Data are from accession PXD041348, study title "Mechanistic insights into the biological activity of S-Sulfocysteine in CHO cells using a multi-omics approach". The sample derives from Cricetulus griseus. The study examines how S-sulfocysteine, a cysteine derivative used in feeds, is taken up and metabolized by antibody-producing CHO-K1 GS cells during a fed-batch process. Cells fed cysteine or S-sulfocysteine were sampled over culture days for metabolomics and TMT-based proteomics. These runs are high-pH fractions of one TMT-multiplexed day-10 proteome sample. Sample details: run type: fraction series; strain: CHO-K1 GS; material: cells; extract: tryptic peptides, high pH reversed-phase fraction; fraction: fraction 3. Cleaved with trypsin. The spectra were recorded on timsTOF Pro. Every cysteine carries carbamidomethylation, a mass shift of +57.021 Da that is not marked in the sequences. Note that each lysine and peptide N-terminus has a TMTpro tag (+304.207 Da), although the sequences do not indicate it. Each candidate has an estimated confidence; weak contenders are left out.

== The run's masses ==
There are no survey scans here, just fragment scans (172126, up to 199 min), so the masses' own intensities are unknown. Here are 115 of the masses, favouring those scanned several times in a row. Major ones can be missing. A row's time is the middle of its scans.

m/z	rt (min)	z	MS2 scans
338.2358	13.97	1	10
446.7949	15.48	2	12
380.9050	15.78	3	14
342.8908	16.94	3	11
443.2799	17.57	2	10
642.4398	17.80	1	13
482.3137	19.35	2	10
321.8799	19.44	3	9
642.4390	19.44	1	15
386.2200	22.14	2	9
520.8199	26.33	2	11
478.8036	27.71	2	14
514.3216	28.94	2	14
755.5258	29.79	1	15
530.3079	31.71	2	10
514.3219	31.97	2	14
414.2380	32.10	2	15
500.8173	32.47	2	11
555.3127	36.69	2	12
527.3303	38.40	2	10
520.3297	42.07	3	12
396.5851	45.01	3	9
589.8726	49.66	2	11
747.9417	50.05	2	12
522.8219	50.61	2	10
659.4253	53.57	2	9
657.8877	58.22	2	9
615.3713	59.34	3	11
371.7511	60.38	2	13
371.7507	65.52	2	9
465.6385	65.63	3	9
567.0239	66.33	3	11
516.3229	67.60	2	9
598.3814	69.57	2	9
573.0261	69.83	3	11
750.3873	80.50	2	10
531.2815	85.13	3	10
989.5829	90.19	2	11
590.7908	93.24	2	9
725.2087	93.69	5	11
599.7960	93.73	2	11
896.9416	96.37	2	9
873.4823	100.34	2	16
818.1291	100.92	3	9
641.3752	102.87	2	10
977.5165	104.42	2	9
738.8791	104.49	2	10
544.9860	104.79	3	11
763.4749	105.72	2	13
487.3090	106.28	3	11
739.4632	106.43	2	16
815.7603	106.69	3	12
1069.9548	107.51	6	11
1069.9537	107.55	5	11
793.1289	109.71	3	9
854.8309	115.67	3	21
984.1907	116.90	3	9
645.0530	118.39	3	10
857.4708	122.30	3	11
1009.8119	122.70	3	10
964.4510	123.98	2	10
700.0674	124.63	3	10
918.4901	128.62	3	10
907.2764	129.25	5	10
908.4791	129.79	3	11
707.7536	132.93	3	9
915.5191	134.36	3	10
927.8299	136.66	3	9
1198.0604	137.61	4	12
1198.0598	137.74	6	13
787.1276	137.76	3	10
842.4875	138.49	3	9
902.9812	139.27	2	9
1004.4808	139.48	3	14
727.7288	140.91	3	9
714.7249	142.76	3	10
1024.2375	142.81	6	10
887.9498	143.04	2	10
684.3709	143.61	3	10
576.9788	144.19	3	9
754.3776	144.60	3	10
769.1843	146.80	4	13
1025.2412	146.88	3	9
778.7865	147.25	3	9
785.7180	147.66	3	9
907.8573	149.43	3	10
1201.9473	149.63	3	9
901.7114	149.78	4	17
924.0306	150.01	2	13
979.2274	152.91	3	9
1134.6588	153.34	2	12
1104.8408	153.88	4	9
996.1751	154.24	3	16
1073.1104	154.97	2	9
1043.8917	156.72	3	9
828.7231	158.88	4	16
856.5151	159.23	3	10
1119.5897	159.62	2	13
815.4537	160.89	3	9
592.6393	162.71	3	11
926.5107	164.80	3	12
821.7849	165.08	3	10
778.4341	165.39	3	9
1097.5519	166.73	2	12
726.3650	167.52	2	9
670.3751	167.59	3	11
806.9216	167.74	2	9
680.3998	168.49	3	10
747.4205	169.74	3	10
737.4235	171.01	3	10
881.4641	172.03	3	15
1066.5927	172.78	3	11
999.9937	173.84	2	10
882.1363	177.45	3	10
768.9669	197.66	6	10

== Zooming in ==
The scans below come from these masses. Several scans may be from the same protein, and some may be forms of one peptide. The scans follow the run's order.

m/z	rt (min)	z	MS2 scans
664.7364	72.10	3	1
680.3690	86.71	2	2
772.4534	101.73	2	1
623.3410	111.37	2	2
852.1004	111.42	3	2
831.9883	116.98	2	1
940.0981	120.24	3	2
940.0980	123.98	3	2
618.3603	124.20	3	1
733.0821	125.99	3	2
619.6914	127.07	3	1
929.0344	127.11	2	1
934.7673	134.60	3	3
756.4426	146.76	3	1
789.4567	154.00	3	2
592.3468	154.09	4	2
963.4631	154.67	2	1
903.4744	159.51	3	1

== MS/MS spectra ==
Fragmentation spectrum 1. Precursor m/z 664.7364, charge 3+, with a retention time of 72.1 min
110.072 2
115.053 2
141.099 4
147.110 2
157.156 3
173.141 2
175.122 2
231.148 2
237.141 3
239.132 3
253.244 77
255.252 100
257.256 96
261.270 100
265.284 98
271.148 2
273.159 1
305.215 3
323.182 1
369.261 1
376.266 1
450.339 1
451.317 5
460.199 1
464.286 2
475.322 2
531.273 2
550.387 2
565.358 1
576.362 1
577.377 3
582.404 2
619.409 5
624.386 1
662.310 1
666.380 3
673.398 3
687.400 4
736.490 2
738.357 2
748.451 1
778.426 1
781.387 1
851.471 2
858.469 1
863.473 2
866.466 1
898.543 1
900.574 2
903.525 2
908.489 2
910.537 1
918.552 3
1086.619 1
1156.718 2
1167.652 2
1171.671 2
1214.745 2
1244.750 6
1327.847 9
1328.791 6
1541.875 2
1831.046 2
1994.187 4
Best candidate: KYASVSEPAK
Match confidence: probable
From: Phospholipase A-2-activating protein (Plaa, G3HH63)
Fragment ions:
1244.75,b6
619.41,y3
451.32,y1
687.40,b7²⁺
305.22,tag ion
900.57,b2
1541.88,b9
748.45,y4
369.26,b1²⁺

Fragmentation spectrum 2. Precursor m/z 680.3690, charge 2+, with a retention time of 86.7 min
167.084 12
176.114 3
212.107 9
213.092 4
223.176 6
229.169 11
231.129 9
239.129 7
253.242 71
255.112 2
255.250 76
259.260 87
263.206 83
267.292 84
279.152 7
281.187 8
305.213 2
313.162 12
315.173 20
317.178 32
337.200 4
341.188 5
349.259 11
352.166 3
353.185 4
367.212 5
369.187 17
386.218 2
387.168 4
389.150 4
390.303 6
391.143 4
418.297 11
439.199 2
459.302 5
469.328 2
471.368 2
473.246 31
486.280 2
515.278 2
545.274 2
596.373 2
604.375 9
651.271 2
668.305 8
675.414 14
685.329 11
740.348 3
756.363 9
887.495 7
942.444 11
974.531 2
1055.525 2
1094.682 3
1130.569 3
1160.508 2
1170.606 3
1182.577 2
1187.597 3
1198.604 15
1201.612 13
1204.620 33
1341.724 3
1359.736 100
Best candidate: LWAPDSPNR
Match confidence: probable
From: Phospholipase A-2-activating protein (Plaa, G3HH63)
Fragment ions:
1359.74,parent
473.25,y4
369.19,y3-NH3
675.41,b3
685.33,y6
942.44,y8
418.30,b1
756.36,y7
604.38,b2
668.31,y6-NH3
887.50,b5
390.30,a1
305.21,tag ion
974.53,b6
386.22,y3

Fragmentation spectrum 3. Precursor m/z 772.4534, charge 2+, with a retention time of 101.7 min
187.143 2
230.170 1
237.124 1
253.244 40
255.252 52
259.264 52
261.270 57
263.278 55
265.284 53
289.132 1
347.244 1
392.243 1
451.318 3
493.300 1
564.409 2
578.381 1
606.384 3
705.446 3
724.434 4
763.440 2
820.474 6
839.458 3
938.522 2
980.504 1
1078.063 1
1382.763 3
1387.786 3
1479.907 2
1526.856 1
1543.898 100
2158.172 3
Best candidate: STIVDCLK
Match confidence: probable
From: AP-1 complex subunit gamma (Ap1g1, A0A8C2MXJ3)
Fragment ions:
1543.90,parent
820.47,b5
724.43,y3
606.38,b3
839.46,y4
705.45,b4
451.32,y1
938.52,y5
763.44,parent-H2O²⁺
564.41,y2
392.24,b1
578.38,a3
493.30,b2
980.50,b6

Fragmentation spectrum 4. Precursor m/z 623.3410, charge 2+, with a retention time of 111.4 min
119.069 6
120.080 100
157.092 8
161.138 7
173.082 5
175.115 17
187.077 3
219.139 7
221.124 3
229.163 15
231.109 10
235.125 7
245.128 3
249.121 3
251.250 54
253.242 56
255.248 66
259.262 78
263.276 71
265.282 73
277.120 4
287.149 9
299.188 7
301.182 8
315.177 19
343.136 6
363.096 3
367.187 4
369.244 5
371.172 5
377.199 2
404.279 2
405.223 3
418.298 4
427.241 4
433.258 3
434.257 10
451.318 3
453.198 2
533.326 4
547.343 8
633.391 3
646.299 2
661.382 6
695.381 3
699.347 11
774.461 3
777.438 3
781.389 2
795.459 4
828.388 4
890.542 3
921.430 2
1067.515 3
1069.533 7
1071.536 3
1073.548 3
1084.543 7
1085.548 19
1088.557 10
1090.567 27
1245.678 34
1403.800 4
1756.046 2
Best candidate: IEFTFER
Match confidence: unlikely
From: AP-1 complex subunit gamma (Ap1g1, A0A8C2MXJ3), if the peptide is right
Fragment ions:
120.08,imm. F
1245.68,parent
699.35,y5
547.34,b2
828.39,y6
795.46,b4
418.30,b1
777.44,b4-H2O

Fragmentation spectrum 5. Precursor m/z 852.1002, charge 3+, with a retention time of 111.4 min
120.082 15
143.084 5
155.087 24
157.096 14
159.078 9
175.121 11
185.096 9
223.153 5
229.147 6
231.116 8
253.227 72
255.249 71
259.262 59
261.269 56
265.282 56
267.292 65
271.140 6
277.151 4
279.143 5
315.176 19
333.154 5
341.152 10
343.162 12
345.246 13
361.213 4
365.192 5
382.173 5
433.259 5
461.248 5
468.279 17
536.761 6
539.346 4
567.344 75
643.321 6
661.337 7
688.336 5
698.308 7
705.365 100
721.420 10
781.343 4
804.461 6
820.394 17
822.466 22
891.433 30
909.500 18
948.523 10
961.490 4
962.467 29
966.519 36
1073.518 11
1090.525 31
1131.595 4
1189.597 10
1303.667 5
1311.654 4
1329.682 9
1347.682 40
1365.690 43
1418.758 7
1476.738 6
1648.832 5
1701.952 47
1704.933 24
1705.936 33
Best candidate: YVPGTSGPSNTVQAADPFTGAGR
Match confidence: confident
From: Phospholipase A-2-activating protein (Plaa, G3HH63)
Fragment ions:
705.37,y7
567.34,b2
1365.69,b11
1347.68,b11-H2O
966.52,b7
1090.53,y11
891.43,y9
962.47,y10
822.47,b5
909.50,b6
468.28,b1
820.39,y8
120.08,imm. F
343.16,internal PGTS
175.12,y1
1189.60,y12
721.42,b4
159.08,internal GT
804.46,b5-H2O
271.14,internal QAA
536.76,y11-H2O²⁺
461.25,y5
688.34,y7-NH3
539.35,a2

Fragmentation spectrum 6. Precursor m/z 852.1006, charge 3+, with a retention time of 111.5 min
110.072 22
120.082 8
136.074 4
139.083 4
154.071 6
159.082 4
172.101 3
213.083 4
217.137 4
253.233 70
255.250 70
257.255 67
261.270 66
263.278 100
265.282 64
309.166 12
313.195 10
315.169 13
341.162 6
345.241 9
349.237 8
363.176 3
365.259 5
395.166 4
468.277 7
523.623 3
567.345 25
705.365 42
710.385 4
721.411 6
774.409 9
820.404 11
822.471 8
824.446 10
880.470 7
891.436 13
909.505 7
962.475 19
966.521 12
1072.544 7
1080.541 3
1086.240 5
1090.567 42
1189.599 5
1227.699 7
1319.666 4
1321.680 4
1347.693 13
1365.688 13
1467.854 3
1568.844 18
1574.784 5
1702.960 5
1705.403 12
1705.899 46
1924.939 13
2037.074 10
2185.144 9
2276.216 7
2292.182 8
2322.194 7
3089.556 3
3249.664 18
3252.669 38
The same precursor as scan 5 and at about the same time. Recurring here: that scan's b6, b7, b11, y7, y8, y9, y10 and y12.
Best candidate: YVPGTSGPSNTVQAADPFTGAGR
Match confidence: confident
From: Phospholipase A-2-activating protein (Plaa, G3HH63)
Fragment ions:
705.37,y7
567.35,b2
962.48,y10
891.44,y9
1347.69,b11-H2O
1365.69,b11
966.52,b7
820.40,y8
822.47,b5
120.08,imm. F
909.51,b6
468.28,b1
721.41,b4
1574.78,b13-H2O
1189.60,y12
136.07,imm. Y

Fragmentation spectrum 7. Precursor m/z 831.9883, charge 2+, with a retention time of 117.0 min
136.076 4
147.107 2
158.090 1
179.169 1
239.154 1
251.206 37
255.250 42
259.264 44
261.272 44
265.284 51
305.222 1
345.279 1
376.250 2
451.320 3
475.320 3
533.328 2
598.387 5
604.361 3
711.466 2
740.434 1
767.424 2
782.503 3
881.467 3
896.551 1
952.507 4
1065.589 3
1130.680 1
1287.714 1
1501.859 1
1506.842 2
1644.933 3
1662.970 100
Best candidate: AVEYNALFK
Match confidence: probable
From: AP-1 complex subunit gamma (Ap1g1, A0A8C2MXJ3)
Fragment ions:
1662.97,parent
598.39,y2
952.51,b6
136.08,imm. Y
604.36,b3
782.50,y4
1065.59,b7
475.32,b2
451.32,y1
881.47,b5
711.47,y3
376.25,b1
767.42,b4
896.55,y5
1287.71,y8

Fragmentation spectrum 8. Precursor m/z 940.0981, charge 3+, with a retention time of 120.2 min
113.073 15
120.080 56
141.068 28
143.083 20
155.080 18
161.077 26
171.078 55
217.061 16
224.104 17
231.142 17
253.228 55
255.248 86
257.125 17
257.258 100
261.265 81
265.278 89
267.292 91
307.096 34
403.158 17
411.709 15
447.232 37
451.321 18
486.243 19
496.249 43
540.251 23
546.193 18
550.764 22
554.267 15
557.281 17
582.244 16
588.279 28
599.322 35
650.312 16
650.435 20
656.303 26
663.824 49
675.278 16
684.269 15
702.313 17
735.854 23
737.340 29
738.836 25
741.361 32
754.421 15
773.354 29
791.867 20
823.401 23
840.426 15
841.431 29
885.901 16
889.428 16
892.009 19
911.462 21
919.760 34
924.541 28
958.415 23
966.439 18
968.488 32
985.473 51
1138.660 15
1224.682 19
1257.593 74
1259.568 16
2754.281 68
Best candidate: YMPGSAGMGTSM[+15.9949]AGVDPFTGSSAYR
Match confidence: likely
Alternative assignments: YMPGSAGM[+15.9949]GTSMAGVDPFTGSSAYR [unlikely]
Too few site-determining ions to place the modification firmly.
From: Phospholipase A-2-activating protein (Plaa, G3HH63)
Fragment ions, taking the likeliest candidate:
1257.59,b10
120.08,imm. F
985.47,y9
496.25,y4
599.32,b2
968.49,b7
741.36,y7
550.76,y10²⁺
911.46,b6
840.43,b5

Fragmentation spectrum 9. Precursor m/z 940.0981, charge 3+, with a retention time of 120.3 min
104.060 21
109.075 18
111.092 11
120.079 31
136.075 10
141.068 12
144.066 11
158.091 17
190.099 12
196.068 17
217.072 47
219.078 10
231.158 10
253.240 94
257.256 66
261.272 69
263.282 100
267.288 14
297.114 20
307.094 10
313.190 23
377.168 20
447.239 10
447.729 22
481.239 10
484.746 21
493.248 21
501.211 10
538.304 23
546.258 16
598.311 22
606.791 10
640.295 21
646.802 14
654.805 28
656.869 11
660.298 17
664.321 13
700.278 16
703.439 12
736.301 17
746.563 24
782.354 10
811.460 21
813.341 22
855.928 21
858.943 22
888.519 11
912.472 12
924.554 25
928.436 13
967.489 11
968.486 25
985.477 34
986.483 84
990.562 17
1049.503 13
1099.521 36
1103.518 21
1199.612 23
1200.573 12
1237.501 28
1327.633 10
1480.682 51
Best candidate: YMPGSAGMGTSM[+15.9949]AGVDPFTGSSAYR
Match confidence: possible
Alternative assignments: YMPGSAGM[+15.9949]GTSMAGVDPFTGSSAYR [unlikely]
Too few site-determining ions to place the modification firmly.
From: Phospholipase A-2-activating protein (Plaa, G3HH63), if the peptide is right
Fragment ions, taking the likeliest candidate:
1099.52,b8
985.48,y9
120.08,imm. F
968.49,b7
493.25,y9²⁺
158.09,y1-NH3
664.32,y13²⁺
1327.63,y13
136.08,imm. Y

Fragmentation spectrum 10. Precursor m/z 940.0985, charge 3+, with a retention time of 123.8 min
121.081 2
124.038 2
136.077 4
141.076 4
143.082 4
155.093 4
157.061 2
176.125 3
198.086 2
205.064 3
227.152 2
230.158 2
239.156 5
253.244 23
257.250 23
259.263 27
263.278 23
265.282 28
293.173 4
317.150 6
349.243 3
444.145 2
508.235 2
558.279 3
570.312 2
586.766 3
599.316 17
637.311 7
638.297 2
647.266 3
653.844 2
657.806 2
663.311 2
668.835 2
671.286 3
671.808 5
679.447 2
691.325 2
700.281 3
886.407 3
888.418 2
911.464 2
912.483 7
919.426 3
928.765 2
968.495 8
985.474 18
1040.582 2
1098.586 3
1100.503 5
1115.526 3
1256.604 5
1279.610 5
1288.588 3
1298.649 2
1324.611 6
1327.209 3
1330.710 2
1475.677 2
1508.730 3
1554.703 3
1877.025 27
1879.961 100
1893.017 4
Best candidate: YMPGSAGM[+15.9949]GTSMAGVDPFTGSSAYR
Match confidence: probable
From: Phospholipase A-2-activating protein (Plaa, G3HH63)
Fragment ions:
985.47,y9
599.32,b2
968.50,b7
1256.60,y12
1100.50,y10
136.08,imm. Y
1115.53,b8
911.46,b6
888.42,y8

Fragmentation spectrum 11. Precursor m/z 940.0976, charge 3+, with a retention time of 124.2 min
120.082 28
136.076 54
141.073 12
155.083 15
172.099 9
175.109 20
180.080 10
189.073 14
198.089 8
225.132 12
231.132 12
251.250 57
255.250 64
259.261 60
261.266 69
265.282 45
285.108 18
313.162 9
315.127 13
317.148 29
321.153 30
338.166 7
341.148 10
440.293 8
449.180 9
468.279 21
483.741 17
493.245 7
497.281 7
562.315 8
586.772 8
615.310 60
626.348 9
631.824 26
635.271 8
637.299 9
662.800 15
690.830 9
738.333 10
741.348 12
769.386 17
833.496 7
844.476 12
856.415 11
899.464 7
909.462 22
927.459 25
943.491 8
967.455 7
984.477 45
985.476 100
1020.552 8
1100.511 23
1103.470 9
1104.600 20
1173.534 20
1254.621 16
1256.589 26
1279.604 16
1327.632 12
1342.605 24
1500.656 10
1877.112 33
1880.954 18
Same precursor as scan 10 and at about the same time. A modification may sit on another residue here, which would move the fragments between the two sites. Shared peaks include scan 10's y9, y10 and y12.
Best candidate: YM[+15.9949]PGSAGMGTSMAGVDPFTGSSAYR
Match confidence: probable
From: Phospholipase A-2-activating protein (Plaa, G3HH63)
Fragment ions:
985.48,y9
615.31,b2
136.08,imm. Y
984.48,b7
321.15,y2-NH3
120.08,imm. F
1256.59,y12
927.46,b6
1342.61,b11-H2O
1100.51,y10
468.28,b1
769.39,b4
1327.63,y13
741.35,y7
856.42,b5
967.46,y9-H2O
493.25,y9²⁺
899.46,a6

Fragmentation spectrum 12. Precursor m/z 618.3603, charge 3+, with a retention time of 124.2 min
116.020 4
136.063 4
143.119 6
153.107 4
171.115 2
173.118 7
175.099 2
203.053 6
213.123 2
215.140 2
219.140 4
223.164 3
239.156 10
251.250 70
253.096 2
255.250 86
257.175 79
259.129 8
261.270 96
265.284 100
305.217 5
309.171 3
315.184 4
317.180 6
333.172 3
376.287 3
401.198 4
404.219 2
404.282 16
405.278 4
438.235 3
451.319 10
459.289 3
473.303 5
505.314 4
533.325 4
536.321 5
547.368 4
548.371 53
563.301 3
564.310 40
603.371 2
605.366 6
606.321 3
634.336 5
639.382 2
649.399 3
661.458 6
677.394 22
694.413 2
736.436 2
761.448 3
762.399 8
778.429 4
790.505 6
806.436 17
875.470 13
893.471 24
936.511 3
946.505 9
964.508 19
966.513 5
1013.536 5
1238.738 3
Best candidate: VCLESAVELPK
Match confidence: confident
From: Lys-63-specific deubiquitinase (H671_xg19940, A0A061I1B2)
Fragment ions:
548.37,y2
564.31,b2
893.47,b5
677.39,b3
964.51,b6
806.44,b4
404.28,b1
875.47,b5-H2O
451.32,y1
946.51,b6-H2O
661.46,y3
790.51,y4
536.32,a2
649.40,a3
376.29,a1
936.51,a6

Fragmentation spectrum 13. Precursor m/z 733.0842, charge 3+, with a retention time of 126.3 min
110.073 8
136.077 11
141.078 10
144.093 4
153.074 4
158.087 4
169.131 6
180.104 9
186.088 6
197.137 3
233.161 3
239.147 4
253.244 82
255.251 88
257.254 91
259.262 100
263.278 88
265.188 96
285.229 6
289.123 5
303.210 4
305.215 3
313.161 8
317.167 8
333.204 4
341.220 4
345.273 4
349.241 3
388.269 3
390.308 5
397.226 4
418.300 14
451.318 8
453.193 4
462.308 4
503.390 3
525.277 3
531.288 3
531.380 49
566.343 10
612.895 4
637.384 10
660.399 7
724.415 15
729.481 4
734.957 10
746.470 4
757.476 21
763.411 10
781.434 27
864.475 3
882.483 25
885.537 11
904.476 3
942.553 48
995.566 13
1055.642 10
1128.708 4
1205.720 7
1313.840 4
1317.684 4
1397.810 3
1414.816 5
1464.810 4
Best candidate: ILPEQGLM[+15.9949]LTGSADK
Match confidence: confident
From: Phospholipase A-2-activating protein (Plaa, G3HH63)
Fragment ions:
531.38,b2
942.55,b6
781.43,y5
882.48,y6
757.48,b4
724.42,y4
418.30,b1
995.57,y7
885.54,b5
637.38,y3
566.34,y2
1055.64,b7
451.32,y1
390.31,a1
729.48,a4
864.48,y6-H2O
503.39,a2
305.22,tag ion

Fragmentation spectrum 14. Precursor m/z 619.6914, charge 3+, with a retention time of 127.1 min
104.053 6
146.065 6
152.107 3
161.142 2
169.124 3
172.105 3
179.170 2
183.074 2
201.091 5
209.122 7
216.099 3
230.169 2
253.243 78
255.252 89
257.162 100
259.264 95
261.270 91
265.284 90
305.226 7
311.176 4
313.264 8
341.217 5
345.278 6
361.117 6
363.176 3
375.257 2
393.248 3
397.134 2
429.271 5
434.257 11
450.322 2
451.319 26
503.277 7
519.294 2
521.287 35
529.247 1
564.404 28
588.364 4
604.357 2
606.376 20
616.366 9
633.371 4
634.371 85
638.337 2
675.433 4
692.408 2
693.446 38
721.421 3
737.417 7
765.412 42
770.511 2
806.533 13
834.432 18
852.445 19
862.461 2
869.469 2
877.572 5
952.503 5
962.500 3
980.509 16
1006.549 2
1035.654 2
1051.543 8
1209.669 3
Best candidate: ESLMSQAIELK
Match confidence: confident
From: Phospholipase A-2-activating protein (Plaa, G3HH63)
Fragment ions:
634.37,b3
765.41,b4
693.45,y3
521.29,b2
564.40,y2
451.32,y1
606.38,a3
852.45,b5
834.43,b5-H2O
980.51,b6
806.53,y4
434.26,b1
616.37,b3-H2O
1051.54,b7
503.28,b2-H2O
737.42,a4
104.05,imm. M
952.50,a6
877.57,y5
675.43,y3-H2O
962.50,b6-H2O

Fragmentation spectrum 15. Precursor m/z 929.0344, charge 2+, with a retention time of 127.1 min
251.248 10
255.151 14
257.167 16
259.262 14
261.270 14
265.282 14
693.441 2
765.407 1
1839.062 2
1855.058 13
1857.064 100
Best candidate: ESLMSQAIELK
Match confidence: possible
From: Phospholipase A-2-activating protein (Plaa, G3HH63), if the peptide is right
Fragment ions:
1857.06,parent
693.44,y3
765.41,b4

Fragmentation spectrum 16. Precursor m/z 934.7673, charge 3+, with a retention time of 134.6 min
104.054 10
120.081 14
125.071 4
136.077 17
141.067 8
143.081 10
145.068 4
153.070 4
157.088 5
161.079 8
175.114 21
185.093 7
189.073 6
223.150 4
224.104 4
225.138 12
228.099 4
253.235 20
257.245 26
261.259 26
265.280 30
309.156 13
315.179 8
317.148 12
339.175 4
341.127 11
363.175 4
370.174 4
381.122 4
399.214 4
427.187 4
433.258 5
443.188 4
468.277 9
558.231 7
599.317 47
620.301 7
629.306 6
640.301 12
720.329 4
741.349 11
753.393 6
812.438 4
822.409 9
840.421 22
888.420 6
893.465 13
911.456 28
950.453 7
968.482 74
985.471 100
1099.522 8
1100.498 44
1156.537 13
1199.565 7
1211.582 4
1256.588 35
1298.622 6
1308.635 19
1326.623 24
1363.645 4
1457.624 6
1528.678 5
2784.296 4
Compared with scan 11, this peptide measures about 15.99 Da lighter. The peaks in common include that scan's b1, y7, y9, y10 and y12. Moved by the same mass: that scan's b2 to 599.32, b4 to 753.39, b5 to 840.42, b6 to 911.46, b7 to 968.48.
Best candidate: YMPGSAGMGTSMAGVDPFTGSSAYR
Match confidence: confident
From: Phospholipase A-2-activating protein (Plaa, G3HH63)
Fragment ions:
985.47,y9
968.48,b7
599.32,b2
1100.50,y10
1256.59,y12
911.46,b6
1326.62,b11-H2O
840.42,b5
136.08,imm. Y
120.08,imm. F
1156.54,b9
640.30,y6
741.35,y7
104.05,imm. M
822.41,b5-H2O
468.28,b1
161.08,y2-NH3²⁺
1099.52,b8
1199.57,y11
888.42,y8
753.39,b4
1528.68,b13-H2O
370.17,internal PGSAG

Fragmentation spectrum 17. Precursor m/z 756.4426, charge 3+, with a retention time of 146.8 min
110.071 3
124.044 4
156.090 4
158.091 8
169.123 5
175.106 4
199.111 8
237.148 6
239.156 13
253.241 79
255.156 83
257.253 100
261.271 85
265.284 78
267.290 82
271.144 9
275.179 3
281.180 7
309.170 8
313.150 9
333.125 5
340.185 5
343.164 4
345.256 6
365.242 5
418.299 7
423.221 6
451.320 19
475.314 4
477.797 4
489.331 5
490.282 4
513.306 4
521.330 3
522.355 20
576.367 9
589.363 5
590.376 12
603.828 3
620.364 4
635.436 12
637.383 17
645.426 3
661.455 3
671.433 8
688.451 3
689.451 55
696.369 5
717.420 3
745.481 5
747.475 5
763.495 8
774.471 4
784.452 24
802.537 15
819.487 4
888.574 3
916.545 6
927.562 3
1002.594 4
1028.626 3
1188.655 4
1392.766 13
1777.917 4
Best candidate: LGTLISDDSNAIQLAK
Match confidence: confident
From: Phospholipase A-2-activating protein (Plaa, G3HH63)
Fragment ions:
689.45,b4
522.36,y2
451.32,y1
802.54,b5
635.44,y3
576.37,b3
763.50,y4
671.43,b4-H2O
418.30,b1
475.31,b2
1188.66,b9-H2O
661.46,a4

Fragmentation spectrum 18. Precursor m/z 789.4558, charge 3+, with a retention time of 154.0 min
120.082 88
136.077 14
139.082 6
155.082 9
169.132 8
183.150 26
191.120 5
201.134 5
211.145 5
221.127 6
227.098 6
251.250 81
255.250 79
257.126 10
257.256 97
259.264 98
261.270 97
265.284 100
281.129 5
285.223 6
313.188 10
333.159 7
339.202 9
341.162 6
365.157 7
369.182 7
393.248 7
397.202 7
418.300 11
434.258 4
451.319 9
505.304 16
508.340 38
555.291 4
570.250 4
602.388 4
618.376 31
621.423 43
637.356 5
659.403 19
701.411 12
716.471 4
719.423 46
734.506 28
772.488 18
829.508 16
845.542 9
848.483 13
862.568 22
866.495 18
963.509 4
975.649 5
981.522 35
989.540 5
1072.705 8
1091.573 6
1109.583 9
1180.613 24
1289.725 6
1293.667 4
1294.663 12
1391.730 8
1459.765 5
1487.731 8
Best candidate: EALTFDQANPIQILGK
Match confidence: confident
From: Phospholipase A-2-activating protein (Plaa, G3HH63)
Fragment ions:
120.08,imm. F
719.42,b4
621.42,y3
508.34,y2
981.52,b6
618.38,b3
734.51,y4
1180.61,b8
862.57,y5
866.50,b5
505.30,b2
848.48,b5-H2O
701.41,b4-H2O
1294.66,b9
1109.58,b7
845.54,y5-NH3
339.20,internal PIQ
451.32,y1
1391.73,b10
1072.71,y7
1091.57,b7-H2O
975.65,y6
963.51,b6-H2O
434.26,b1

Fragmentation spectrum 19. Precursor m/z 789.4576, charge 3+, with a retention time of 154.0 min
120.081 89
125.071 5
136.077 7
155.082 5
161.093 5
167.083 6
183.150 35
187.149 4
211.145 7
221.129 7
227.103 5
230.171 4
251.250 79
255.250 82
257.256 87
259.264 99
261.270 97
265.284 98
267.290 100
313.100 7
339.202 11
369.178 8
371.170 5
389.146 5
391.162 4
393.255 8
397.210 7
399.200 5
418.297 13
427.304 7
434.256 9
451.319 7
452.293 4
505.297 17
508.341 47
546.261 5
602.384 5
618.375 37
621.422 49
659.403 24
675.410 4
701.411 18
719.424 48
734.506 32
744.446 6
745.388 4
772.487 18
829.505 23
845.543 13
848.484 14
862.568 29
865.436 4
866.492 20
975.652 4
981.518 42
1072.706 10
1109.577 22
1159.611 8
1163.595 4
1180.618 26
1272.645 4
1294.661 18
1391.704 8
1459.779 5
Same precursor as scan 18 and at about the same time. Shared peaks include scan 18's b10, y1, y2, y3, y4, y5, y6 and y7.
Best candidate: EALTFDQANPIQILGK
Match confidence: confident
From: Phospholipase A-2-activating protein (Plaa, G3HH63)
Fragment ions:
120.08,imm. F
621.42,y3
719.42,b4
508.34,y2
981.52,b6
618.38,b3
734.51,y4
862.57,y5
1180.62,b8
1109.58,b7
866.49,b5
701.41,b4-H2O
1294.66,b9
505.30,b2
848.48,b5-H2O
845.54,y5-NH3
339.20,internal PIQ
1072.71,y7
434.26,b1
1391.70,b10
451.32,y1
975.65,y6
1163.60,b8-NH3
391.16,internal FDQ

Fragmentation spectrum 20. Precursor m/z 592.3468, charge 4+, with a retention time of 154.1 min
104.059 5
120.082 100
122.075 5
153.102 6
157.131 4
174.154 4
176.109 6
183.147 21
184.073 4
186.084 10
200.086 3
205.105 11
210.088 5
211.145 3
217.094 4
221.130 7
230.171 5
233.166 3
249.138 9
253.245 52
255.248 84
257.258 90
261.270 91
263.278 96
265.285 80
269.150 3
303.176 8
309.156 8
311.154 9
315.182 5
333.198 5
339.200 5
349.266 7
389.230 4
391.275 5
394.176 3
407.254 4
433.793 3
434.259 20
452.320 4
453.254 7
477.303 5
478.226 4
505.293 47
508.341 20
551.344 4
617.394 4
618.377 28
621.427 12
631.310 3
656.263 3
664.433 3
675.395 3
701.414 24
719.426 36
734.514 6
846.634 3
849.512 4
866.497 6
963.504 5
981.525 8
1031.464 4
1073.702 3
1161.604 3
Same neutral mass as scan 19, at another charge and at about the same time. The peaks in common include scan 19's b2, b3, b4, b5, b6, y2, y3 and y4.
Best candidate: EALTFDQANPIQILGK
Match confidence: confident
From: Phospholipase A-2-activating protein (Plaa, G3HH63)
Fragment ions:
120.08,imm. F
505.29,b2
719.43,b4
618.38,b3
701.41,b4-H2O
508.34,y2
434.26,b1
621.43,y3
981.53,b6
734.51,y4
866.50,b5
477.30,a2
963.50,b6-H2O

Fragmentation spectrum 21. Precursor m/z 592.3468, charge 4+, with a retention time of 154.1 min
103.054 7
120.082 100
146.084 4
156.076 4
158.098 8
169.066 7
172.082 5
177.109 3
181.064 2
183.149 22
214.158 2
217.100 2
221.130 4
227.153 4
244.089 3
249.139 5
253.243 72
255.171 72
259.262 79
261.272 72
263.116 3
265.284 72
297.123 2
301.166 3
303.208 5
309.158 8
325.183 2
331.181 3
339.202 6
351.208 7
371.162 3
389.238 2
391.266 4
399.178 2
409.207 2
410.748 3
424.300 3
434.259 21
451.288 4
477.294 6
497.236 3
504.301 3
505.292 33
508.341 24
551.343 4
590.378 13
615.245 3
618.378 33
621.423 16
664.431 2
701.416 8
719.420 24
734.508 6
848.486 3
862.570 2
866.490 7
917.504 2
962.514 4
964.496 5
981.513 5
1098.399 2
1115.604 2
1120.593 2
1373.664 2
Same precursor as scan 20 and at about the same time. Recurring here: that scan's b2, b3, b4, b5, b6, y2, y3 and y4.
Best candidate: EALTFDQANPIQILGK
Match confidence: confident
From: Phospholipase A-2-activating protein (Plaa, G3HH63)
Fragment ions:
120.08,imm. F
505.29,b2
618.38,b3
508.34,y2
719.42,b4
434.26,b1
621.42,y3
590.38,a3
701.42,b4-H2O
866.49,b5
339.20,internal PIQ
734.51,y4
477.29,a2
981.51,b6
848.49,b5-H2O
862.57,y5

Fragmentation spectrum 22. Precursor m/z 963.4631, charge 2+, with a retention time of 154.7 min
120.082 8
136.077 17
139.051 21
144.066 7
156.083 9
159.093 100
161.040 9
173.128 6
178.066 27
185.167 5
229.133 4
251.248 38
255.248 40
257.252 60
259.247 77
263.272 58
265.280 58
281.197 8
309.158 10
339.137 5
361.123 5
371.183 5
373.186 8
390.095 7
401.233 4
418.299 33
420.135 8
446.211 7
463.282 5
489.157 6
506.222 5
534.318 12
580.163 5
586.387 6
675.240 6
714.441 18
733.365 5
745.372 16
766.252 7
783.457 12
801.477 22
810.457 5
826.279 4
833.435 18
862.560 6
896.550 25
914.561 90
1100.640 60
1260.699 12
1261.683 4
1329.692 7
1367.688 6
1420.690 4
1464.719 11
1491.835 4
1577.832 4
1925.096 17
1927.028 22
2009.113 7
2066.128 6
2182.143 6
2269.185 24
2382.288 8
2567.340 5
Best candidate: LPAQSIWCCCVLD
Match confidence: confident
From: Phospholipase A-2-activating protein (Plaa, G3HH63)
Fragment ions:
159.09,imm. W
914.56,b6
1100.64,b7
418.30,b1
896.55,b6-H2O
801.48,b5
714.44,b4
783.46,b5-H2O
420.14,internal CCV
586.39,b3
580.16,internal CCCV
506.22,y4
1420.69,b9
826.28,y6

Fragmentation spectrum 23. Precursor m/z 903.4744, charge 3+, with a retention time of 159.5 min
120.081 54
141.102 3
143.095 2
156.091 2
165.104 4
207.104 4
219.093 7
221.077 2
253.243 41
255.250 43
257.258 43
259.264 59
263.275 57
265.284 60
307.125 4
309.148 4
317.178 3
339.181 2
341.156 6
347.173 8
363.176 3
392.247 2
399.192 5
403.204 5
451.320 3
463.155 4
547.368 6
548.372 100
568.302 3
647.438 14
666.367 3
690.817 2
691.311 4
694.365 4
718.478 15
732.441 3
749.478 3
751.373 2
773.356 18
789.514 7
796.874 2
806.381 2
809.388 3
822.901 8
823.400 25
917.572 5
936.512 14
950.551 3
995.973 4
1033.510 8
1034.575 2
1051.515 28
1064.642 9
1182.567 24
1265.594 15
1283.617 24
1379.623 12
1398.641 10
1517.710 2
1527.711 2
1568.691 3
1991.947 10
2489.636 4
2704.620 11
Best candidate: SNSTELDMTDFVFQAAVPK
Match confidence: confident
From: AP-1 complex subunit gamma (Ap1g1, A0A8C2MXJ3)
Fragment ions:
548.37,y2
120.08,imm. F
1051.52,b7
823.40,b5
1283.62,b9
1182.57,b8
1265.59,b9-H2O
718.48,y4
647.44,y3
1398.64,b10
1064.64,y7
347.17,internal FQA
1033.51,b7-H2O
789.51,y5
917.57,y6
694.37,b4
451.32,y1
1527.71,b11-H2O
806.38,b5-NH3
392.25,b1

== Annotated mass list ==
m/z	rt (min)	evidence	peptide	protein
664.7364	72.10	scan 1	KYASVSEPAK	Plaa
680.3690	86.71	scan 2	LWAPDSPNR	Plaa
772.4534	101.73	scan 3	STIVDCLK	Ap1g1
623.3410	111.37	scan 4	IEFTFER (only a guess)	Ap1g1, if the peptide is right
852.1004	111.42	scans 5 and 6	YVPGTSGPSNTVQAADPFTGAGR	Plaa
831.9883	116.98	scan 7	AVEYNALFK	Ap1g1
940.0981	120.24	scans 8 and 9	YMPGSAGMGTSM[+15.9949]AGVDPFTGSSAYR (site uncertain)	Plaa
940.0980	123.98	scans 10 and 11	YM[+15.9949]PGSAGMGTSMAGVDPFTGSSAYR	Plaa
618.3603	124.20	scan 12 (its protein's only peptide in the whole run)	VCLESAVELPK	Lys-63-specific deubiquitinase (A0A061I1B2) (rests on one peptide)
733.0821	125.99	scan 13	ILPEQGLM[+15.9949]LTGSADK	Plaa
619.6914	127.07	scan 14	ESLMSQAIELK	Plaa
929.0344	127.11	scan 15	ESLMSQAIELK (uncertain)	Plaa, if the peptide is right
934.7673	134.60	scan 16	YMPGSAGMGTSMAGVDPFTGSSAYR	Plaa
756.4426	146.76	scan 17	LGTLISDDSNAIQLAK	Plaa
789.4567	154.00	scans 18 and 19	EALTFDQANPIQILGK	Plaa
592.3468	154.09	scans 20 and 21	EALTFDQANPIQILGK	Plaa
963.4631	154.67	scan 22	LPAQSIWCCCVLD	Plaa
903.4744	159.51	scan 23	SNSTELDMTDFVFQAAVPK	Ap1g1

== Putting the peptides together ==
- Scans 1, 2, 5, 6, 8, 10, 11, 13, 14, 16, 17, 18, 19, 20, 21 and 22: 9 peptides of Phospholipase A-2-activating protein (Plaa, G3HH63). These scans cover residues 45-53, 159-173, 269-281, 477-524, 539-554, 681-691, 749-764 and 774-783 of its 795 residues. Scans 9 and 15 may belong here too.
- Scans 3, 7 and 23: 3 peptides of AP-1 complex subunit gamma (Ap1g1, A0A8C2MXJ3). These scans cover residues 351-358, 566-574 and 741-759 of its 825 residues. Scan 4 may belong here too.